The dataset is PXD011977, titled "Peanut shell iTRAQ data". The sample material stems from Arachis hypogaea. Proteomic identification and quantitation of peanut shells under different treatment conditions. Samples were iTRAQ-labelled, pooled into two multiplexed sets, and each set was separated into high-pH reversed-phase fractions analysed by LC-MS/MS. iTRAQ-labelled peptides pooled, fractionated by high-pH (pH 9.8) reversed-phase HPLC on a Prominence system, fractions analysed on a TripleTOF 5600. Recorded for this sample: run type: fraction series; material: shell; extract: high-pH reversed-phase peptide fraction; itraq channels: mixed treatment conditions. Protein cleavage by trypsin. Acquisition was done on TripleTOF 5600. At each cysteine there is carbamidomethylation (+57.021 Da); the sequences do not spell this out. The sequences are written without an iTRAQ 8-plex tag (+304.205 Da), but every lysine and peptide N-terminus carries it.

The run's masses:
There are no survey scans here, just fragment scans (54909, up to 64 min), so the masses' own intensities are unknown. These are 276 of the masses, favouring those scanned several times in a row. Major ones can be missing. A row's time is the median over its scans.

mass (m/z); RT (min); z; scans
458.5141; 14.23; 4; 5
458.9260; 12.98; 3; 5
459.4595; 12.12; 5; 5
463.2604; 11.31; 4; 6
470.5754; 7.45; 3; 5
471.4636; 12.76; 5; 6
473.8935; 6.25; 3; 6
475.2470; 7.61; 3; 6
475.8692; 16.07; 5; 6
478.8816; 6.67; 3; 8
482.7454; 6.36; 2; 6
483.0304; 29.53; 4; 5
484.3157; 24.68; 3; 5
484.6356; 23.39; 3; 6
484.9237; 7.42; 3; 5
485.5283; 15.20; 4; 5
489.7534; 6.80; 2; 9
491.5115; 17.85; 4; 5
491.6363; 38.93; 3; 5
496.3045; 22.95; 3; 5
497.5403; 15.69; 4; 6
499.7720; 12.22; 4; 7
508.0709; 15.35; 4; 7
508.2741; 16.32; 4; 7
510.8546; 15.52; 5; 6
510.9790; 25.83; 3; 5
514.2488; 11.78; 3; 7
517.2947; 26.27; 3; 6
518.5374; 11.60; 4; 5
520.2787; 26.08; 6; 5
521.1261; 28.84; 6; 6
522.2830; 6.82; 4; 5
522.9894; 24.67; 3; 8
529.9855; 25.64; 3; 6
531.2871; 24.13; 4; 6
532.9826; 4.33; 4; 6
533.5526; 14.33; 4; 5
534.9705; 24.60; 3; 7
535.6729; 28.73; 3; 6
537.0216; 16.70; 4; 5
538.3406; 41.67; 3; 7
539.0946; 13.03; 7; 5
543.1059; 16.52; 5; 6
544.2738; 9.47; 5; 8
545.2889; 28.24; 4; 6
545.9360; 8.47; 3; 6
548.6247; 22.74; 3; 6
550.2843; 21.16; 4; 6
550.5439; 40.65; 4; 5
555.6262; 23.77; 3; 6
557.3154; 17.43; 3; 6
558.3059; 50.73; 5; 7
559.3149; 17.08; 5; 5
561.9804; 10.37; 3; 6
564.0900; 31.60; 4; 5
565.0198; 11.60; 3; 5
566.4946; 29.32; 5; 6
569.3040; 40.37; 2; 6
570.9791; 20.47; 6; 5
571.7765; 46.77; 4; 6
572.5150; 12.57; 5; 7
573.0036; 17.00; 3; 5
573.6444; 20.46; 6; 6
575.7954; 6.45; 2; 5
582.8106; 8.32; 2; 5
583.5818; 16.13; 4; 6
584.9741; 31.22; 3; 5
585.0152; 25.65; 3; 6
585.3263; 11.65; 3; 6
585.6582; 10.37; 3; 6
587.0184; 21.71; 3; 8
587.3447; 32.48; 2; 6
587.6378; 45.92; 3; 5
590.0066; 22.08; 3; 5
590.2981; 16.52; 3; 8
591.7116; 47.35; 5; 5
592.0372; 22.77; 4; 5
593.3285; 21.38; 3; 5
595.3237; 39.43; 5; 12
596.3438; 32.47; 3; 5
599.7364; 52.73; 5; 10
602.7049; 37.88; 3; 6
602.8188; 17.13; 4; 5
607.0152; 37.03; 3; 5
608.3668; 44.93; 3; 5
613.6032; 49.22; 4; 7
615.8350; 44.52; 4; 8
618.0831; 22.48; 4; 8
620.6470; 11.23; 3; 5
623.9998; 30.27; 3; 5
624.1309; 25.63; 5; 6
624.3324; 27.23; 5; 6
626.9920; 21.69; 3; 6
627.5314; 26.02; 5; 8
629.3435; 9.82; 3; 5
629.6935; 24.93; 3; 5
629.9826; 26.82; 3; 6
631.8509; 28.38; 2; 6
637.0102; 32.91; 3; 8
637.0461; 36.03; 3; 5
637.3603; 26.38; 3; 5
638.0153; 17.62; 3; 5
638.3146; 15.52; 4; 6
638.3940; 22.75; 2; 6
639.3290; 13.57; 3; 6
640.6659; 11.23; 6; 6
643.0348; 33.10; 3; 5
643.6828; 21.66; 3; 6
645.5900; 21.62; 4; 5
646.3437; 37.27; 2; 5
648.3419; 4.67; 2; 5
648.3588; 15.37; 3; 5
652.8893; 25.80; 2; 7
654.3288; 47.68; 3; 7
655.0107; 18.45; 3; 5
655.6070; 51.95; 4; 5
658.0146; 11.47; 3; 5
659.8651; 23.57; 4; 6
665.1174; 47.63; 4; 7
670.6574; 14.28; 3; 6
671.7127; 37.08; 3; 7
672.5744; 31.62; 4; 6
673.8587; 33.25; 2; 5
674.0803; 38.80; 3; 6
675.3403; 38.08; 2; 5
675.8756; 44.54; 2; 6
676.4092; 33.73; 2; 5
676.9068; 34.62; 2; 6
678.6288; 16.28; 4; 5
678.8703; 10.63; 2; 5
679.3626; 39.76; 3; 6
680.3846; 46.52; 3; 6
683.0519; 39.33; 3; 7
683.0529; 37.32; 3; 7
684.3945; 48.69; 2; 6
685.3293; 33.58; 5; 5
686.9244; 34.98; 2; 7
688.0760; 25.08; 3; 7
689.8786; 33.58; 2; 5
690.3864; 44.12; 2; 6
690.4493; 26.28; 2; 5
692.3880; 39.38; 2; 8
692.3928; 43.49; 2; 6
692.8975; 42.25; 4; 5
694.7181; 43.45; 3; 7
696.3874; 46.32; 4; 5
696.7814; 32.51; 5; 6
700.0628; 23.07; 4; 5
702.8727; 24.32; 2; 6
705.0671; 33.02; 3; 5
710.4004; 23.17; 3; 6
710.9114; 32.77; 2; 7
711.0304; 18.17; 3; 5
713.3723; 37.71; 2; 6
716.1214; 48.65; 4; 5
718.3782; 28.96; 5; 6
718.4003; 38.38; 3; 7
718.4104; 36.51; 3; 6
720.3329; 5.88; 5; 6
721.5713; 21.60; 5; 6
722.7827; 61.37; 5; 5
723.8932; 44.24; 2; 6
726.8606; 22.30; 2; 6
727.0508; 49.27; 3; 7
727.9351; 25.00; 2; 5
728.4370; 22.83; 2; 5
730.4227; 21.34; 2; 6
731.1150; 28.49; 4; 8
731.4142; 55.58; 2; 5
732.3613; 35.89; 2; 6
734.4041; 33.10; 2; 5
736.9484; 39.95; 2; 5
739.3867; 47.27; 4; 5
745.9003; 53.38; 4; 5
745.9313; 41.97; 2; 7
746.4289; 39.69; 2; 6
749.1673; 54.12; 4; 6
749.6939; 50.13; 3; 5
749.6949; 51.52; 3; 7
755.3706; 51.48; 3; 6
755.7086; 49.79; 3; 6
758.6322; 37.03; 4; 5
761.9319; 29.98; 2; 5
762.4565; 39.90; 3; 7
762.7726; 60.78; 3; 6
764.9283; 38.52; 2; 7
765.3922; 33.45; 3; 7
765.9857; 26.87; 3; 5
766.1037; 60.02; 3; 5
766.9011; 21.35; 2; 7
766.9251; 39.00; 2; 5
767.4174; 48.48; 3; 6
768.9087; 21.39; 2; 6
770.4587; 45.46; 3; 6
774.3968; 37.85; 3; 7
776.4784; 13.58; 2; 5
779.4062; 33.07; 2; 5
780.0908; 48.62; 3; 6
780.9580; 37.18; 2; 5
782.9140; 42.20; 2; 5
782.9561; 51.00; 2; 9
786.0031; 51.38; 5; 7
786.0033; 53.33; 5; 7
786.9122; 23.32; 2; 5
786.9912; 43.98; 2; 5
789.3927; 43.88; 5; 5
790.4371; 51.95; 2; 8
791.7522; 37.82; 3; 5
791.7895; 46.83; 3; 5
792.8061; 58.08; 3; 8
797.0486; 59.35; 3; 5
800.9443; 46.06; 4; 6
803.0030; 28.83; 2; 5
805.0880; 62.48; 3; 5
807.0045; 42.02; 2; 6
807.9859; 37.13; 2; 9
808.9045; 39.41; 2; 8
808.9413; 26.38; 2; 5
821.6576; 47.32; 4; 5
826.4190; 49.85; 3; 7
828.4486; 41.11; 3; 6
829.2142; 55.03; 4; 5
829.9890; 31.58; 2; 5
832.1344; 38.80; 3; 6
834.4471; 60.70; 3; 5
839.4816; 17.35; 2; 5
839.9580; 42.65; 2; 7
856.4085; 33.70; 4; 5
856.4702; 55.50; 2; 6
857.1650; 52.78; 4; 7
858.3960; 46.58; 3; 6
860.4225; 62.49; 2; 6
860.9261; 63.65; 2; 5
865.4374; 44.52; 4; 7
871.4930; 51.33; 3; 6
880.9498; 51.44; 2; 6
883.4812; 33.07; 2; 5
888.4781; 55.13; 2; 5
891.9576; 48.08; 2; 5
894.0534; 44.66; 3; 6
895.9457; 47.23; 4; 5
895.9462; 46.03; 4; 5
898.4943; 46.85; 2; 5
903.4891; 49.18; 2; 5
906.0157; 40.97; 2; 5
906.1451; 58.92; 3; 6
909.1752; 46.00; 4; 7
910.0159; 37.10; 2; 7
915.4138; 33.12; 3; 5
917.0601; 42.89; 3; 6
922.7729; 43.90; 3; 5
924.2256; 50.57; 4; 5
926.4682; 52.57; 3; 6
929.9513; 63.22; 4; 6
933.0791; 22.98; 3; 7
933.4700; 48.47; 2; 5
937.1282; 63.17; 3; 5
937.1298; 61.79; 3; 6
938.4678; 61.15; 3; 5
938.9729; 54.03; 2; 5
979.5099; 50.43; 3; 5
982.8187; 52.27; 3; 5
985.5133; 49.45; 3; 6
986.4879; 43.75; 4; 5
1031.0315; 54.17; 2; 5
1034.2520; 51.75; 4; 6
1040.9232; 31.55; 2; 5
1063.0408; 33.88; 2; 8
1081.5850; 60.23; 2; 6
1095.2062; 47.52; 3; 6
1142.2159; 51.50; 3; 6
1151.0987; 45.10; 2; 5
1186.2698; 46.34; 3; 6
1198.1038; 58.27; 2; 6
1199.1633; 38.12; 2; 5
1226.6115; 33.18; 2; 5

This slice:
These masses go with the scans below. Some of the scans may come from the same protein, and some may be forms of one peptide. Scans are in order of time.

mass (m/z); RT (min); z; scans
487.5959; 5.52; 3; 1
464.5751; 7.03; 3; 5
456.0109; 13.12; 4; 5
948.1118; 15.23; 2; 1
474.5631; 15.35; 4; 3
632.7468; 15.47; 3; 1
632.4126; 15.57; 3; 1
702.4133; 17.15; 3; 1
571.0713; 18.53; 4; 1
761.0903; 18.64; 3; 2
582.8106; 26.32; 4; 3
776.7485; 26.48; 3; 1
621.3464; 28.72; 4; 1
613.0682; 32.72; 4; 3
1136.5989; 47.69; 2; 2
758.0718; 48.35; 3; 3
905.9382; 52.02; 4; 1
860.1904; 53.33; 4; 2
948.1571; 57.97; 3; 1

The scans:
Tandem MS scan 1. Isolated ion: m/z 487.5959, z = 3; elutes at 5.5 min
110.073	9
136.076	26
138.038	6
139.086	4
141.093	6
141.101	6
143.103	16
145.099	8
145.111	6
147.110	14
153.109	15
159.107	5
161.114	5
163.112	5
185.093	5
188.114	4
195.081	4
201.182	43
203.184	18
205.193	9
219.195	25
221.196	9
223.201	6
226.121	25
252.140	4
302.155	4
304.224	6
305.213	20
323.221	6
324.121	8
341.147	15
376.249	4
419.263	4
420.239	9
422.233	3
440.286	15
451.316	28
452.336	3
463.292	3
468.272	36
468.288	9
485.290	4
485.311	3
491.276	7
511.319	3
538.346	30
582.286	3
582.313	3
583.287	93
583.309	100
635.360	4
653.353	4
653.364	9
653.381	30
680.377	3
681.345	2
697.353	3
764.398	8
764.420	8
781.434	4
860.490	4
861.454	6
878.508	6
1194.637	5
Candidate: YDPQDSK (secure)
Ion assignments: imm. Y (136.076); tag ion (305.213); internal DPQ (341.147); a1 (440.286); y1 (451.316); b1 (468.272); y2 (538.346); b2 (583.309); y3-H2O (635.360); y3 (653.381); y4-NH3 (764.420); y4 (781.434); y5-H2O (860.490); y5-NH3 (861.454)

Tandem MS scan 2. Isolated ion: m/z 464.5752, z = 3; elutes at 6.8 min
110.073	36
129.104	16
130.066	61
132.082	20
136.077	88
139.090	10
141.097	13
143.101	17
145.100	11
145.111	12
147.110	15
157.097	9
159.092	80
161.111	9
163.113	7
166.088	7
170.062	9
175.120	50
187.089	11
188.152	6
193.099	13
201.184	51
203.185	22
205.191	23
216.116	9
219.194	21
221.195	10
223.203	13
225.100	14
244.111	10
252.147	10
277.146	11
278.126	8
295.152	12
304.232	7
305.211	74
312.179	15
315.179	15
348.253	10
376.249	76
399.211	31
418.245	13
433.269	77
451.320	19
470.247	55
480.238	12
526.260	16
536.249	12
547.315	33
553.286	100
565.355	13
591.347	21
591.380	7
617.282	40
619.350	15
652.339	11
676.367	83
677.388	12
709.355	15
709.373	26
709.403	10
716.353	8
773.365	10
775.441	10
Candidate: AGWGVM[Oxidation]ASHR (secure)
Ion assignments: imm. H (110.073); internal GV-CO (129.104); internal GV (157.097); imm. W (159.092); y1 (175.120); internal SH (225.100); y2-NH3 (295.152); tag ion (305.211); y2 (312.179); a1 (348.253); b1 (376.249); y3 (399.211); b2 (433.269); y4 (470.247); y8(2+) (480.238); y5-CH4SO (553.286); a3 (591.347); y5 (617.282); b3 (619.350); b4 (676.367); y7-CH4SO (709.373); y6 (716.353); y7 (773.365); b5 (775.441)

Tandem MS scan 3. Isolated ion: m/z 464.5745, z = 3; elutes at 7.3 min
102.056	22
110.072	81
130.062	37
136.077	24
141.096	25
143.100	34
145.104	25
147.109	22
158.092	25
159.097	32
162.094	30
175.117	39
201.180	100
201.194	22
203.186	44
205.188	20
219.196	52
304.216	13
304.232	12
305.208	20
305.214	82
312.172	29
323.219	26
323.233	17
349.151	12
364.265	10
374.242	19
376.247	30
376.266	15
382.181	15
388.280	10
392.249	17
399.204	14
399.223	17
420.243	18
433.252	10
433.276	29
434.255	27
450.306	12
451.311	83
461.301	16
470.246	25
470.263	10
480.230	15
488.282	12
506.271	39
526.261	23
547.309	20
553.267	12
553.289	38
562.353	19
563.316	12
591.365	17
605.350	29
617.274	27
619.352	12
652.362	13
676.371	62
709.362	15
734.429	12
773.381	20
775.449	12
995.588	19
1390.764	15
The same precursor as scan 2. Recurring here: scan 2's b5, y1, y2, y3, y4, y5, y7 and y8(2+).
Candidate: AGWGVM[Oxidation]ASHR (secure)
Ion assignments: imm. H (110.072); y1-NH3 (158.092); y1 (175.117); tag ion (305.214); y2 (312.172); b1 (376.247); y3-NH3 (382.181); y3 (399.204); b2 (433.276); y4 (470.246); y8(2+) (480.230); a3 (591.365); y5 (617.274); b3 (619.352); b4 (676.371); y7 (773.381); b5 (775.449)

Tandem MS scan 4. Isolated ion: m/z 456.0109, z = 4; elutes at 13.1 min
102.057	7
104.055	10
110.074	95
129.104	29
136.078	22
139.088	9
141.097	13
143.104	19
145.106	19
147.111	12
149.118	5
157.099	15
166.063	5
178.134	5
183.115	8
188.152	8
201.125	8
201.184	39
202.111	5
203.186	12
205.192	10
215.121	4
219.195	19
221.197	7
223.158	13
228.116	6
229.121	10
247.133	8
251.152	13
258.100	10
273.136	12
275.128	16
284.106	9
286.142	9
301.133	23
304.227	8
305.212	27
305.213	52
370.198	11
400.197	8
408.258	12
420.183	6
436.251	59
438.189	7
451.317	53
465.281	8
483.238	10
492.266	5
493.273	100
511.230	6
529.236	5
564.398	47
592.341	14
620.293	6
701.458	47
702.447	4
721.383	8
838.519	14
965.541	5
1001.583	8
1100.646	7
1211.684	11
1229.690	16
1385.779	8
Candidate: MGVEVYHHLK (secure)
Ion assignments: imm. Y (136.078); tag ion (305.212); internal VYH (400.197); a1 (408.258); b1 (436.251); internal YHH (438.189); y1 (451.317); a2 (465.281); b2 (493.273); internal EVYH (529.236); y2 (564.398); b3 (592.341); y3 (701.458); b4 (721.383); y4 (838.519); y5 (1001.583); y6 (1100.646); y7-H2O (1211.684); y7 (1229.690); y9 (1385.779)

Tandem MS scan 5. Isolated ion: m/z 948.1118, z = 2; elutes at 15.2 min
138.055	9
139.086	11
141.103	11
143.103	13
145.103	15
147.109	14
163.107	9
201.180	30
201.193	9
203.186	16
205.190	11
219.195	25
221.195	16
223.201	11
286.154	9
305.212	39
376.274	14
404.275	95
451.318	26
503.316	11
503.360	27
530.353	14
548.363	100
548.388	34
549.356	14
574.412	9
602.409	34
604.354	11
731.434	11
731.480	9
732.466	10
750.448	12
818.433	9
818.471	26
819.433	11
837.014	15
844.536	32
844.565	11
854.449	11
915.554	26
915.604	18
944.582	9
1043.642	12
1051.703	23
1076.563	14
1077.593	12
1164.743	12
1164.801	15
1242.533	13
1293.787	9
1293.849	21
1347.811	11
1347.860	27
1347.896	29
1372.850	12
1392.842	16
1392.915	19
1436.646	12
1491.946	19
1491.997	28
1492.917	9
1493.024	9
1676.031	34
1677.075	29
Candidate: VVVELAKPK (secure)
Ion assignments: tag ion (305.212); b1 (404.275); y1 (451.318); y2 (548.363); a3 (574.412); b3 (602.409); b5 (844.536); y4 (1051.703); y5 (1164.801); y6 (1293.849); b7 (1347.896); y7 (1392.915); y8 (1491.997)

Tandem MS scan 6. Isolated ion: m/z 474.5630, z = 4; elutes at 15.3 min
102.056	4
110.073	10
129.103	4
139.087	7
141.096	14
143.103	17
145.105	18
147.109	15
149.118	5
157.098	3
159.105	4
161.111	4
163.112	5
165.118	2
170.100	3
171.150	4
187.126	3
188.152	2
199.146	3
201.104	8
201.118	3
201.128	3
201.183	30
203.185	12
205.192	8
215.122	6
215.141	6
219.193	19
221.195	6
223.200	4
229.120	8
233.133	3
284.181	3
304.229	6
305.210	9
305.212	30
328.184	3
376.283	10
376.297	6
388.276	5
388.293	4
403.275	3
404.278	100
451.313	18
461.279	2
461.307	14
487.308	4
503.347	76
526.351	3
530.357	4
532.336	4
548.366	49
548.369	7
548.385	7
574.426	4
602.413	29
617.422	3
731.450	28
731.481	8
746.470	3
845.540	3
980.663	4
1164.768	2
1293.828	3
The same neutral mass as scan 5, at another charge and at about the same time. The peaks in common include that scan's b1, b3, y1, y2 and y6.
Candidate: VVVELAKPK (secure)
Ion assignments: tag ion (305.210); internal VVE (328.184); a1 (376.283); b1 (404.278); y1 (451.313); b2 (503.347); y4(2+) (526.351); y2-H2O (530.357); y2 (548.369); a3 (574.426); b3 (602.413); internal LAK (617.422); b4 (731.450); y8(2+) (746.470); y3 (980.663); y5 (1164.768); y6 (1293.828)

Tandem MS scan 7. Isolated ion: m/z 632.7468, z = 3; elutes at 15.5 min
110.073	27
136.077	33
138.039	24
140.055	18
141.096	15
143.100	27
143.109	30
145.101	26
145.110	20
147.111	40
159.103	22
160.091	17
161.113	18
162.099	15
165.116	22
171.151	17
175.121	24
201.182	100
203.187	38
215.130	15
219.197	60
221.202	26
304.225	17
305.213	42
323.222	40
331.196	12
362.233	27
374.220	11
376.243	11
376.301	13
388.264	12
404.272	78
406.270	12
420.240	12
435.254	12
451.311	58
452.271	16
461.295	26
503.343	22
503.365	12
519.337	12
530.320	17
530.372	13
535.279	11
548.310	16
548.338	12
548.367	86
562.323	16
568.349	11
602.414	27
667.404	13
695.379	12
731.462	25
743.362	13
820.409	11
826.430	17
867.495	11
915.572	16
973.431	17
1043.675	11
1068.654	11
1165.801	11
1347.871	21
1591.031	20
Candidate: VVVELAKPK via the M+1 peak (secure)
Ion assignments: tag ion (305.213); b1 (404.272); y1 (451.311); b2 (503.343); y2 (548.367); b3 (602.414); b4 (731.462); b6 (915.572); b7 (1347.871)

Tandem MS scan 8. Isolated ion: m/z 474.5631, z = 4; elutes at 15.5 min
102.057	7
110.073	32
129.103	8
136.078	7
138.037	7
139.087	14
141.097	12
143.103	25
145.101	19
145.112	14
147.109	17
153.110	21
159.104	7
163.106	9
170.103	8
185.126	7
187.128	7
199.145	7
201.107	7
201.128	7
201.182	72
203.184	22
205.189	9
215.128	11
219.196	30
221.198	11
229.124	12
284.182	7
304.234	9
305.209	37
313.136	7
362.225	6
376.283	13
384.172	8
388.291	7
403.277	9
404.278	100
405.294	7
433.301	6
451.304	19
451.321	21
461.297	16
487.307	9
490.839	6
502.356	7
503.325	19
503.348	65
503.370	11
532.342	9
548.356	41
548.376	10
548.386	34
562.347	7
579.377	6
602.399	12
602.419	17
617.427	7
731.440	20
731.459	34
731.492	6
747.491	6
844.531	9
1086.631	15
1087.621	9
The same precursor as scan 6 and at about the same time. The peaks in common include scan 6's b1, b2, b3, b4, y1 and y2.
Candidate: VVVELAKPK (secure)
Ion assignments: tag ion (305.209); a1 (376.283); b1 (404.278); y1 (451.321); y3(2+) (490.839); b2 (503.348); y2 (548.376); b3 (602.419); internal LAK (617.427); b4 (731.459); b5 (844.531)

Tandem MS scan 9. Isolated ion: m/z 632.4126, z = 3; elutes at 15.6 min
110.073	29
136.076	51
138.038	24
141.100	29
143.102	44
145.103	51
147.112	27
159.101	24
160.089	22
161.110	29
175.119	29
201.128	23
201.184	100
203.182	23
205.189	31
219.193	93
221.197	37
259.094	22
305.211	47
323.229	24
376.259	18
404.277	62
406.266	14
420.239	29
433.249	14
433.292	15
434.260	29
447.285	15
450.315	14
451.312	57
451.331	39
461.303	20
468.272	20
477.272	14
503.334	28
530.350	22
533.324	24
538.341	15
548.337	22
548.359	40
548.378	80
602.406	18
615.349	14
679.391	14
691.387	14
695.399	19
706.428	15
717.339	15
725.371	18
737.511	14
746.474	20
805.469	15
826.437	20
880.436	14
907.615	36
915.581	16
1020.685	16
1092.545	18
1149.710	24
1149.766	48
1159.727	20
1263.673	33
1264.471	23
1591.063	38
Same neutral mass as scan 5, in a different charge state and at about the same time. Recurring here: scan 5's b1, b3 and y1.
Candidate: VVVELAKPK (probable)
Ion assignments: tag ion (305.211); b1 (404.277); y1 (451.312); y2 (548.378); b3 (602.406); y8(2+) (746.474); b6 (915.581)

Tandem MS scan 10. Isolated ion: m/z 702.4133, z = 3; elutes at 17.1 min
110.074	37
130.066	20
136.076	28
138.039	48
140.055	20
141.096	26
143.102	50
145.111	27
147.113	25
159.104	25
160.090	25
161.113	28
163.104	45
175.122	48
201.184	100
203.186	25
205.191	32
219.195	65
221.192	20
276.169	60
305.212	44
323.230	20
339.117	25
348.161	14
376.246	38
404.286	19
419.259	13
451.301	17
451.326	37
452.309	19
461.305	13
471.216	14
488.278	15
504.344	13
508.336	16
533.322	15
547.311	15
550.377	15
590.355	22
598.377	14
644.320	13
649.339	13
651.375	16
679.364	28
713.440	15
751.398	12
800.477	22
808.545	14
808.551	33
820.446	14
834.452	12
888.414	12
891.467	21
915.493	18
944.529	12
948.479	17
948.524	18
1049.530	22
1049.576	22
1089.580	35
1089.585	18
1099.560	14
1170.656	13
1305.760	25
Candidate: AKPWVDSYVK (probable)
Ion assignments: imm. Y (136.076); b1 (376.246); y1 (451.326); y2 (550.377); y8(2+) (649.339); y3 (713.440); y4 (800.477); b2 (808.551); y5 (915.493); b6 (1305.760)

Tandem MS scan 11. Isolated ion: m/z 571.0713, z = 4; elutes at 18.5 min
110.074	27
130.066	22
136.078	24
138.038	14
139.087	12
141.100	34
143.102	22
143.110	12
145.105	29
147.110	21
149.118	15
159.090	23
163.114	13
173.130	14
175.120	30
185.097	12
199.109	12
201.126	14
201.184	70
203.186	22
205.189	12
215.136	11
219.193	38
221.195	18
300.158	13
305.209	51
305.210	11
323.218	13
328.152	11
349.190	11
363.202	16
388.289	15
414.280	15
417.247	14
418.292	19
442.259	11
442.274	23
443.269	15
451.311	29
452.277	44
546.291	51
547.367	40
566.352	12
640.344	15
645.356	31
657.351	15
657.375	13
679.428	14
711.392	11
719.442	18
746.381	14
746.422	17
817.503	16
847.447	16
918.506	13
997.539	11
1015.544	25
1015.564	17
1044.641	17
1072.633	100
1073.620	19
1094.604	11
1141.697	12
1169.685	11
Candidate: FMGKPPPATTVEIER (secure)
Ion assignments: y1 (175.120); internal PPPA (363.202); y3 (417.247); b1 (452.277); y4 (546.291); b3 (640.344); y5 (645.356); y7 (847.447); y8 (918.506); y9-H2O (997.539); y9 (1015.544); b4 (1072.633); y10-H2O (1094.604); a5 (1141.697); b5 (1169.685)

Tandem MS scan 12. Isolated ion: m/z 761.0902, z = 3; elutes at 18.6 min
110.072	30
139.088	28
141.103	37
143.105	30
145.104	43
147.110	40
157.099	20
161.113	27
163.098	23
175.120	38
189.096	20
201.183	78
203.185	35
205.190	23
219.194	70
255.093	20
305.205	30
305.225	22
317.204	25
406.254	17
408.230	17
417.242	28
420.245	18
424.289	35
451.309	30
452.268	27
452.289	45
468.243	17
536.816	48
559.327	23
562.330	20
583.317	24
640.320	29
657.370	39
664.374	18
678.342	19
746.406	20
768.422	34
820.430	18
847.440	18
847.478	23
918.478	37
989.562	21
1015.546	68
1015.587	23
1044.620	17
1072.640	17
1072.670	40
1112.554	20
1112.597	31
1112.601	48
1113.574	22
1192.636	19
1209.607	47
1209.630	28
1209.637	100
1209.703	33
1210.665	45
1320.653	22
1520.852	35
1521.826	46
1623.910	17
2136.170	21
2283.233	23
Same neutral mass as scan 11, in a different charge state and at about the same time. Shared peaks include that scan's b1, b4, y1, y3, y7 and y9.
Candidate: FMGKPPPATTVEIER (secure)
Ion assignments: y1 (175.120); y3 (417.242); a1 (424.289); b1 (452.289); internal PPATT (468.243); b4(2+) (536.816); b2 (583.317); y6 (746.406); y7 (847.440); y8 (918.478); b13(2+) (989.562); y9 (1015.546); b4 (1072.640); y10 (1112.597); y11-NH3 (1192.636); y11 (1209.637); y12-H2O (1623.910)

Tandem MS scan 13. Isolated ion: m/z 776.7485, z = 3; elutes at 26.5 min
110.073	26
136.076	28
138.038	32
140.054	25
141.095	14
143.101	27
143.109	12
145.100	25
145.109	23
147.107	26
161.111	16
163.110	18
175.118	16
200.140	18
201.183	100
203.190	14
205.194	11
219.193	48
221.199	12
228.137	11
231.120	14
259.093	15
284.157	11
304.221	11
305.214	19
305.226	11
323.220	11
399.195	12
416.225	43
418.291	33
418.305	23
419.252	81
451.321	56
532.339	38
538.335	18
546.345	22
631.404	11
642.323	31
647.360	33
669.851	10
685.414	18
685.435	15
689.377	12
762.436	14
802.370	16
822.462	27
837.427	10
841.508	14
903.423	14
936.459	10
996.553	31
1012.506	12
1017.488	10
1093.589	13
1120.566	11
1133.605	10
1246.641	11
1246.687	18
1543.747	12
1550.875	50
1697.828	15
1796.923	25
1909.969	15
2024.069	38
Candidate: NIVMVEGGLDVVRPEPGSR (secure)
Ion assignments: y1 (175.118); tag ion (305.214); y4-NH3 (399.195); y4 (416.225); b1 (419.252); b2 (532.339); b3 (631.404); y6 (642.323); y13(2+) (669.851); b4 (762.436); y9 (996.553); y10-H2O (1093.589); y16 (1697.828); y17 (1796.923); y18 (1909.969)

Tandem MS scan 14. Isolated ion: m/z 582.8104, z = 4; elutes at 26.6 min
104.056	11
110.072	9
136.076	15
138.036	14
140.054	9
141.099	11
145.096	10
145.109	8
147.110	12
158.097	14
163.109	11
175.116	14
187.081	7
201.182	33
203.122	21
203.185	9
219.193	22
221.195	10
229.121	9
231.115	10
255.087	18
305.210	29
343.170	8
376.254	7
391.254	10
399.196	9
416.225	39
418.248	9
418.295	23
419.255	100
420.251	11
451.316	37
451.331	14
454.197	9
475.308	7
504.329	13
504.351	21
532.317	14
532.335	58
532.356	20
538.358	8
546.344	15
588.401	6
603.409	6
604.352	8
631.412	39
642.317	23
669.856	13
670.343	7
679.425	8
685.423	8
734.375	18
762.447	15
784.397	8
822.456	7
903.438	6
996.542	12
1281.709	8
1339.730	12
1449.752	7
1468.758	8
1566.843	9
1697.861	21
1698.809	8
The same neutral mass as scan 13, in a different charge state and at about the same time. Shared peaks include scan 13's b3, b4, y1, y4, y6, y9, y13(2+) and y16.
Candidate: NIVMVEGGLDVVRPEPGSR (secure)
Ion assignments: imm. M (104.056); y1 (175.116); internal VM-CO (203.122); internal VM (231.115); tag ion (305.210); a1 (391.254); y4-NH3 (399.196); y4 (416.225); b1 (419.255); a2 (504.351); b2 (532.335); a3 (603.409); b3 (631.412); y6 (642.317); y13(2+) (669.856); y14(2+) (734.375); b4 (762.447); y9 (996.542); y12 (1281.709); y14-H2O (1449.752); y15 (1566.843); y16 (1697.861)

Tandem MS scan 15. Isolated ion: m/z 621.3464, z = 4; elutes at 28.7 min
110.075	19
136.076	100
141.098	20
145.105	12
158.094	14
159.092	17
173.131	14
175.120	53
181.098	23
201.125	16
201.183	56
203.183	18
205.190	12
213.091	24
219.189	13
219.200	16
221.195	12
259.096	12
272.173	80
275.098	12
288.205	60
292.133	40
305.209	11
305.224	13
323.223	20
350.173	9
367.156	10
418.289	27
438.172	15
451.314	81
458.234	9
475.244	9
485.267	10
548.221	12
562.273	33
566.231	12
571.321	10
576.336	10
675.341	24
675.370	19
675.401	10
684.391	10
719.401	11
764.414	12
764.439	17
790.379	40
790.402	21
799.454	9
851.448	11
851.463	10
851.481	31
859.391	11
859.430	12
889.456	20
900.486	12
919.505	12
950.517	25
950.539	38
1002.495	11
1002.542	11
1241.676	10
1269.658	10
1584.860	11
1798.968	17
Candidate: KRDDNISFVDLLADPR (outside chance)
Ion assignments: y1-NH3 (158.094); y1 (175.120); y2 (272.173); y4 (458.234); y5 (571.321); y6 (684.391); b10 (1798.968)

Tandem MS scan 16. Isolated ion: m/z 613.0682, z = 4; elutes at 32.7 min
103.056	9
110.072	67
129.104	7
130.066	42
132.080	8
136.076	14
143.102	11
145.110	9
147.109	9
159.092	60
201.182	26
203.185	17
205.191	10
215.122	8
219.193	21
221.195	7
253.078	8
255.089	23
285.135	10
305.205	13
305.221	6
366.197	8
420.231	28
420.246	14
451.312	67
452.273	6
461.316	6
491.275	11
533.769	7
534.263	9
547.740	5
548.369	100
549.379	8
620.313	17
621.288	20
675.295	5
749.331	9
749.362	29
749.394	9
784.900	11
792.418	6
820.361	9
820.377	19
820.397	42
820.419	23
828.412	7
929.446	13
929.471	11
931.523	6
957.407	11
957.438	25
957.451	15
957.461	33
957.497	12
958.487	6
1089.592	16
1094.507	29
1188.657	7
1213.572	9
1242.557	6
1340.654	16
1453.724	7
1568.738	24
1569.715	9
Candidate: DAEEAHHFVLDWFPK (secure)
Ion assignments: imm. H (110.072); imm. W (159.092); internal HF (285.135); b1 (420.246); y1 (451.312); b2 (491.275); y2 (548.369); b3 (620.313); b8(2+) (621.288); b4 (749.362); b11(2+) (784.900); b5 (820.397); b6 (957.461); b7 (1094.507); b9 (1340.654); b10 (1453.724); b11 (1568.738)

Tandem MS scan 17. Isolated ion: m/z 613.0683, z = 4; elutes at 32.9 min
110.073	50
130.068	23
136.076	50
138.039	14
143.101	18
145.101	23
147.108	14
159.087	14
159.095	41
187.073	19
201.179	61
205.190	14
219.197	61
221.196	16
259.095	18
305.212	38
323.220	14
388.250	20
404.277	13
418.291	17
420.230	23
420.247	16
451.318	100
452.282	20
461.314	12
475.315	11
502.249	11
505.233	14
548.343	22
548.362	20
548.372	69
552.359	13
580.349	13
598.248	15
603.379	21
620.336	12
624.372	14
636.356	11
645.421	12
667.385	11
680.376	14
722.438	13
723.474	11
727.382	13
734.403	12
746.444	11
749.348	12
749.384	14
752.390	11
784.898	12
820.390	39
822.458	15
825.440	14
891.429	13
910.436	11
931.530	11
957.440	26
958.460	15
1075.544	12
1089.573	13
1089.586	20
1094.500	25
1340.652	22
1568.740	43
The same precursor as scan 16 and at about the same time. Shared peaks include that scan's b5, b6, b7, b9, b11, b11(2+), y1 and y2.
Candidate: DAEEAHHFVLDWFPK (secure)
Ion assignments: imm. H (110.073); tag ion (305.212); b1 (420.247); y1 (451.318); y2 (548.372); b10(2+) (727.382); b4 (749.348); b11(2+) (784.898); b5 (820.390); b6 (957.440); b7 (1094.500); b9 (1340.652); b11 (1568.740)

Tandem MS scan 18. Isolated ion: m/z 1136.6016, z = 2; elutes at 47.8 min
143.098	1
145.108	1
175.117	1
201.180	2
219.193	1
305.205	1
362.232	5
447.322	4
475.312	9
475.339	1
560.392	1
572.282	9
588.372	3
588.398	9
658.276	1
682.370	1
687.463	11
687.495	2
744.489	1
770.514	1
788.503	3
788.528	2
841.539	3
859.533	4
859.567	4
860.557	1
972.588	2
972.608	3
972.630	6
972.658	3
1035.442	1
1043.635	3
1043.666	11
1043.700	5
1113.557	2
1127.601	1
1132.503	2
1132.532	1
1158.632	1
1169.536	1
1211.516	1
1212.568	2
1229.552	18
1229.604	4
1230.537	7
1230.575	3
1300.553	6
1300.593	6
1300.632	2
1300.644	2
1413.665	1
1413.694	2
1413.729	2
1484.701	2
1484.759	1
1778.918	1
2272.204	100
Candidate: GLLVTAIAPPGSGFDFYSR (secure)
Ion assignments: y1 (175.117); b1 (362.232); a2 (447.322); b2 (475.312); a3 (560.392); y4 (572.282); b3 (588.398); b4 (687.463); b5-H2O (770.514); b5 (788.528); b6-H2O (841.539); b6 (859.567); b7 (972.630); y9 (1035.442); b8 (1043.666); prec-H2O(2+) (1127.601); y10 (1132.503); y11-H2O (1211.516); y11 (1229.552); y12 (1300.593); y13 (1413.694); y14 (1484.701); prec (2272.204)

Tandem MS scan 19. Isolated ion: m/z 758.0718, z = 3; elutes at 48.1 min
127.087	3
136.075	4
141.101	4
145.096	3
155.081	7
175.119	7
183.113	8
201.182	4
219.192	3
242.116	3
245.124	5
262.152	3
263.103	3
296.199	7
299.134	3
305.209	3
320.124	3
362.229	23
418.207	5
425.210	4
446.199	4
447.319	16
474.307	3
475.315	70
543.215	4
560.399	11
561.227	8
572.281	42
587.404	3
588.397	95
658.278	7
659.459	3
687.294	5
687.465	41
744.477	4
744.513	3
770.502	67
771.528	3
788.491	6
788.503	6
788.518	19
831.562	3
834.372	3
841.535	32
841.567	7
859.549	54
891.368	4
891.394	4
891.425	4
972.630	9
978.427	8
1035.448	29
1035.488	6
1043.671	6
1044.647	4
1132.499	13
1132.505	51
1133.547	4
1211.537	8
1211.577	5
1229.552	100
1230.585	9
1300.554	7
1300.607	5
Same neutral mass as scan 18, in a different charge state and at about the same time. The peaks in common include scan 18's b7, b8, y1, y4, y9, y10, y11 and y12.
Candidate: GLLVTAIAPPGSGFDFYSR (secure)
Ion assignments: internal PG-CO (127.087); imm. Y (136.075); internal PG (155.081); y1 (175.119); y2-NH3 (245.124); y2 (262.152); internal FD (263.103); internal PGSG (299.134); tag ion (305.209); internal GFD (320.124); b1 (362.229); y3 (425.210); y7(2+) (446.199); a2 (447.319); b2 (475.315); a3 (560.399); internal PGSGFD (561.227); y4 (572.281); b3 (588.397); y5 (687.294); b4 (687.465); b5-H2O (770.502); b5 (788.518); y6 (834.372); b6-H2O (841.535); b6 (859.549); y7 (891.394); b7 (972.630); y8 (978.427); y9 (1035.448); b8 (1043.671); y10 (1132.505); y11-H2O (1211.537); y11 (1229.552); y12 (1300.607)

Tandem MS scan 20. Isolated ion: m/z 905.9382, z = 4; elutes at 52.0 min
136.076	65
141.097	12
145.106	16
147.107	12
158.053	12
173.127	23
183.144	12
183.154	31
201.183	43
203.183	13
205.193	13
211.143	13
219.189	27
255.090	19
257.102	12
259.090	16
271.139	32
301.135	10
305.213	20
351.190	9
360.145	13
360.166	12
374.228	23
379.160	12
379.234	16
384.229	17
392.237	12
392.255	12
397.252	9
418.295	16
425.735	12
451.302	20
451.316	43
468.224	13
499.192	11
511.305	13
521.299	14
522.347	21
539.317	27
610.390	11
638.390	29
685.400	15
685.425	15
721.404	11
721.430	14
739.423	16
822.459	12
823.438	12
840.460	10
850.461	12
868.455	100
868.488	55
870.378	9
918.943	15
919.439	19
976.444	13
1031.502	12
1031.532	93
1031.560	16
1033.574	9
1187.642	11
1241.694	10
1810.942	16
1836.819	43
Candidate: SFVTEYPIVSIEDPFD[Dehydrated]QDDWEHYAK (outside chance) / SFVTEYPIVSIEDPFDQD[Dehydrated]DWEHYAK (outside chance) / SFVTEYPIVSIEDPFDQDD[Dehydrated]WEHYAK (outside chance)
Ion assignments (best match): imm. Y (136.076); tag ion (305.213); y1 (451.316); b2-H2O (521.299); y2 (522.347); b2 (539.317); a3 (610.390); b3 (638.390); y3 (685.425); b4-H2O (721.430); b4 (739.423); b5-H2O (850.461); b5 (868.488); y12(2+) (918.943); y12(2+) M+1 (919.439); y13(2+) (976.444); b6 (1031.532); b8 (1241.694); y12 (1836.819)

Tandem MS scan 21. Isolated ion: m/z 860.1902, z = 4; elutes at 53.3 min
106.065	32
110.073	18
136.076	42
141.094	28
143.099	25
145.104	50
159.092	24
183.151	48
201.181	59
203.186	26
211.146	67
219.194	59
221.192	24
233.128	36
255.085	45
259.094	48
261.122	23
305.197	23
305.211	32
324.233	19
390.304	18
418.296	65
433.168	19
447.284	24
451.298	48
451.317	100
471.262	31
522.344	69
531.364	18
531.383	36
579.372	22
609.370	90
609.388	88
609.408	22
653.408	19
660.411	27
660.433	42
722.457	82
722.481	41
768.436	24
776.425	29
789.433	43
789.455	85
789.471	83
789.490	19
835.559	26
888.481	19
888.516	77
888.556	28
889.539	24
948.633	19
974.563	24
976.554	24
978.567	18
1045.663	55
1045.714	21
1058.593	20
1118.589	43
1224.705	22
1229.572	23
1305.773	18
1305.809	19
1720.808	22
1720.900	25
Candidate: LLEEVSTNDSTEDYTMPYPLIISAK (probable)
Ion assignments: imm. Y (136.076); y3(2+) (305.197); tag ion (305.211); a1 (390.304); b1 (418.296); y1 (451.317); internal PYPL (471.262); b2 (531.383); y3 (609.388); y9(2+) (653.408); b3 (660.433); y4 (722.481); b4 (789.471); y5 (835.559); y6 (948.633); b7-H2O (1058.593); y9 (1305.809); b13-NH3 (1720.808)

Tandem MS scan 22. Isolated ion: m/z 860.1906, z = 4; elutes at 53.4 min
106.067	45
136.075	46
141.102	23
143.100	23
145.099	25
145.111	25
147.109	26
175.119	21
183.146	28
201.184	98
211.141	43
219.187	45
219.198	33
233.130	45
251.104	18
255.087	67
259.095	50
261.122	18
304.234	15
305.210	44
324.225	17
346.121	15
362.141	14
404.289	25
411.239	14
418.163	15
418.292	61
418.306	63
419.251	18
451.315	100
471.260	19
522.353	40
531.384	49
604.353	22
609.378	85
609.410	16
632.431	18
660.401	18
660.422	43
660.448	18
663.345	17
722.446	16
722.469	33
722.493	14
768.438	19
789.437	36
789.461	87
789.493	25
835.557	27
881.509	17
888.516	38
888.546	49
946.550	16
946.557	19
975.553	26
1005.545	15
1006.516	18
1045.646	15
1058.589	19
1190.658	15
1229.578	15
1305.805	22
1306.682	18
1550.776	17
Same precursor as scan 21 and at about the same time. Shared peaks include scan 21's b2, b3, b4, y1, y3, y4, y5 and y9.
Candidate: LLEEVSTNDSTEDYTMPYPLIISAK (secure)
Ion assignments: imm. Y (136.075); tag ion (305.210); internal PLI (324.225); internal TED (346.121); b1 (418.292); y1 (451.315); internal PYPL (471.260); y2 (522.353); b2 (531.384); y3 (609.378); a3 (632.431); b3 (660.422); y4 (722.469); b4 (789.461); y5 (835.557); b5 (888.546); b6 (975.553); b7-H2O (1058.589); b8 (1190.658); y9 (1305.805)

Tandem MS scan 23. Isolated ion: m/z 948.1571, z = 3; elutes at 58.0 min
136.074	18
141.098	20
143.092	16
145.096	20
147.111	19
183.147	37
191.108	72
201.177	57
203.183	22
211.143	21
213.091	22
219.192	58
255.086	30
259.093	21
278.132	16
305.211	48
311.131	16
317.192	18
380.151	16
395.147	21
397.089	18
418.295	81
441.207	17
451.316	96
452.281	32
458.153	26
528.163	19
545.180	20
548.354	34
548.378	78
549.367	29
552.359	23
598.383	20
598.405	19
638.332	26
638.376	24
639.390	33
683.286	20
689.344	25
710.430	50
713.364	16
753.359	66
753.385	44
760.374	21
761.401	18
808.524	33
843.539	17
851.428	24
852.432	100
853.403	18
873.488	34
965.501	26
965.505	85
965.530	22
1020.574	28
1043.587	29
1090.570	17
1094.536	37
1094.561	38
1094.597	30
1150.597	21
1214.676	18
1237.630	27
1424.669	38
Candidate: FADDVIEASDGIVYFSVASTK (secure)
Ion assignments: imm. Y (136.074); tag ion (305.211); y1 (451.316); b1 (452.281); y2 (552.359); b3 (638.332); y3 (639.390); y4 (710.430); b4 (753.385); b5 (852.432); b6 (965.530); y7 (1043.587); b7 (1094.561); b11 (1424.669)

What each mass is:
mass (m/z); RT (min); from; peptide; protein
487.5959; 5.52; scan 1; YDPQDSK; Dienelactone hydrolase domain-containing protein (A0A445ELA9)
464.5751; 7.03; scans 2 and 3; AGWGVM[Oxidation]ASHR; phosphopyruvate hydratase (A0A444YP26)
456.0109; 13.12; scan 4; MGVEVYHHLK; phosphopyruvate hydratase (A0A444YP26)
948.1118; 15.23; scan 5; VVVELAKPK; Dienelactone hydrolase domain-containing protein (A0A445ELA9)
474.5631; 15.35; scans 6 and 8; VVVELAKPK; Dienelactone hydrolase domain-containing protein (A0A445ELA9)
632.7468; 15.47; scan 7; VVVELAKPK via the M+1 peak; Dienelactone hydrolase domain-containing protein (A0A445ELA9)
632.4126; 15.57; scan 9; VVVELAKPK; Dienelactone hydrolase domain-containing protein (A0A445ELA9)
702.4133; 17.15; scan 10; AKPWVDSYVK; a variant or close relative of Dienelactone hydrolase domain-containing protein (A0A445ELA9)
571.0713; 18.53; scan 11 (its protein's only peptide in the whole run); FMGKPPPATTVEIER; BZIP domain-containing protein (A0A444YX55) (rests on one peptide)
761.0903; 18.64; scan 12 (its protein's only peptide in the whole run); FMGKPPPATTVEIER; BZIP domain-containing protein (A0A444YX55) (rests on one peptide)
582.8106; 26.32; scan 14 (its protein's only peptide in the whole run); NIVMVEGGLDVVRPEPGSR; Cupin type-1 domain-containing protein (A0A445CPP8) (rests on one peptide)
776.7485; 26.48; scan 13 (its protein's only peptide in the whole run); NIVMVEGGLDVVRPEPGSR; Cupin type-1 domain-containing protein (A0A445CPP8) (rests on one peptide)
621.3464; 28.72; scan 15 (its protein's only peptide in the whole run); KRDDNISFVDLLADPR (only a guess); 3'-5' exonuclease domain-containing protein (A0A445CXJ2), if the peptide is right (rests on one peptide)
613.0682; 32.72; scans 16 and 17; DAEEAHHFVLDWFPK; Dienelactone hydrolase domain-containing protein (A0A445ELA9)
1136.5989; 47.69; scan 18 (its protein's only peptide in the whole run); GLLVTAIAPPGSGFDFYSR; Isomerase (A0A445E971) (rests on one peptide)
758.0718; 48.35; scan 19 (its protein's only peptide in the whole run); GLLVTAIAPPGSGFDFYSR; Isomerase (A0A445E971) (rests on one peptide)
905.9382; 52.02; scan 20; SFVTEYPIVSIEDPFD[Dehydrated]QDDWEHYAK (only a guess); phosphopyruvate hydratase (A0A444YP26), if the peptide is right
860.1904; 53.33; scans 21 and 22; LLEEVSTNDSTEDYTMPYPLIISAK; Histone-lysine N-methyltransferase (A0A445B1D4)
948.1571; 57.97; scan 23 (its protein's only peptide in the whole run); FADDVIEASDGIVYFSVASTK; Strictosidine synthase conserved region domain-containing protein (A0A445DW73) (rests on one peptide)

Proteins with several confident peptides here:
- Scans 1, 5, 6, 7, 8, 9, 10, 16 and 17: 4 peptides of Dienelactone hydrolase domain-containing protein (Ahy_A01g000860, A0A445ELA9) or of its close relatives.
- Scans 2, 3 and 4: 2 peptides of phosphopyruvate hydratase (Ahy_B06g082926, A0A444YP26). These scans cover residues 189-198 and 372-381 of its 444 residues. Scan 20 may belong here too.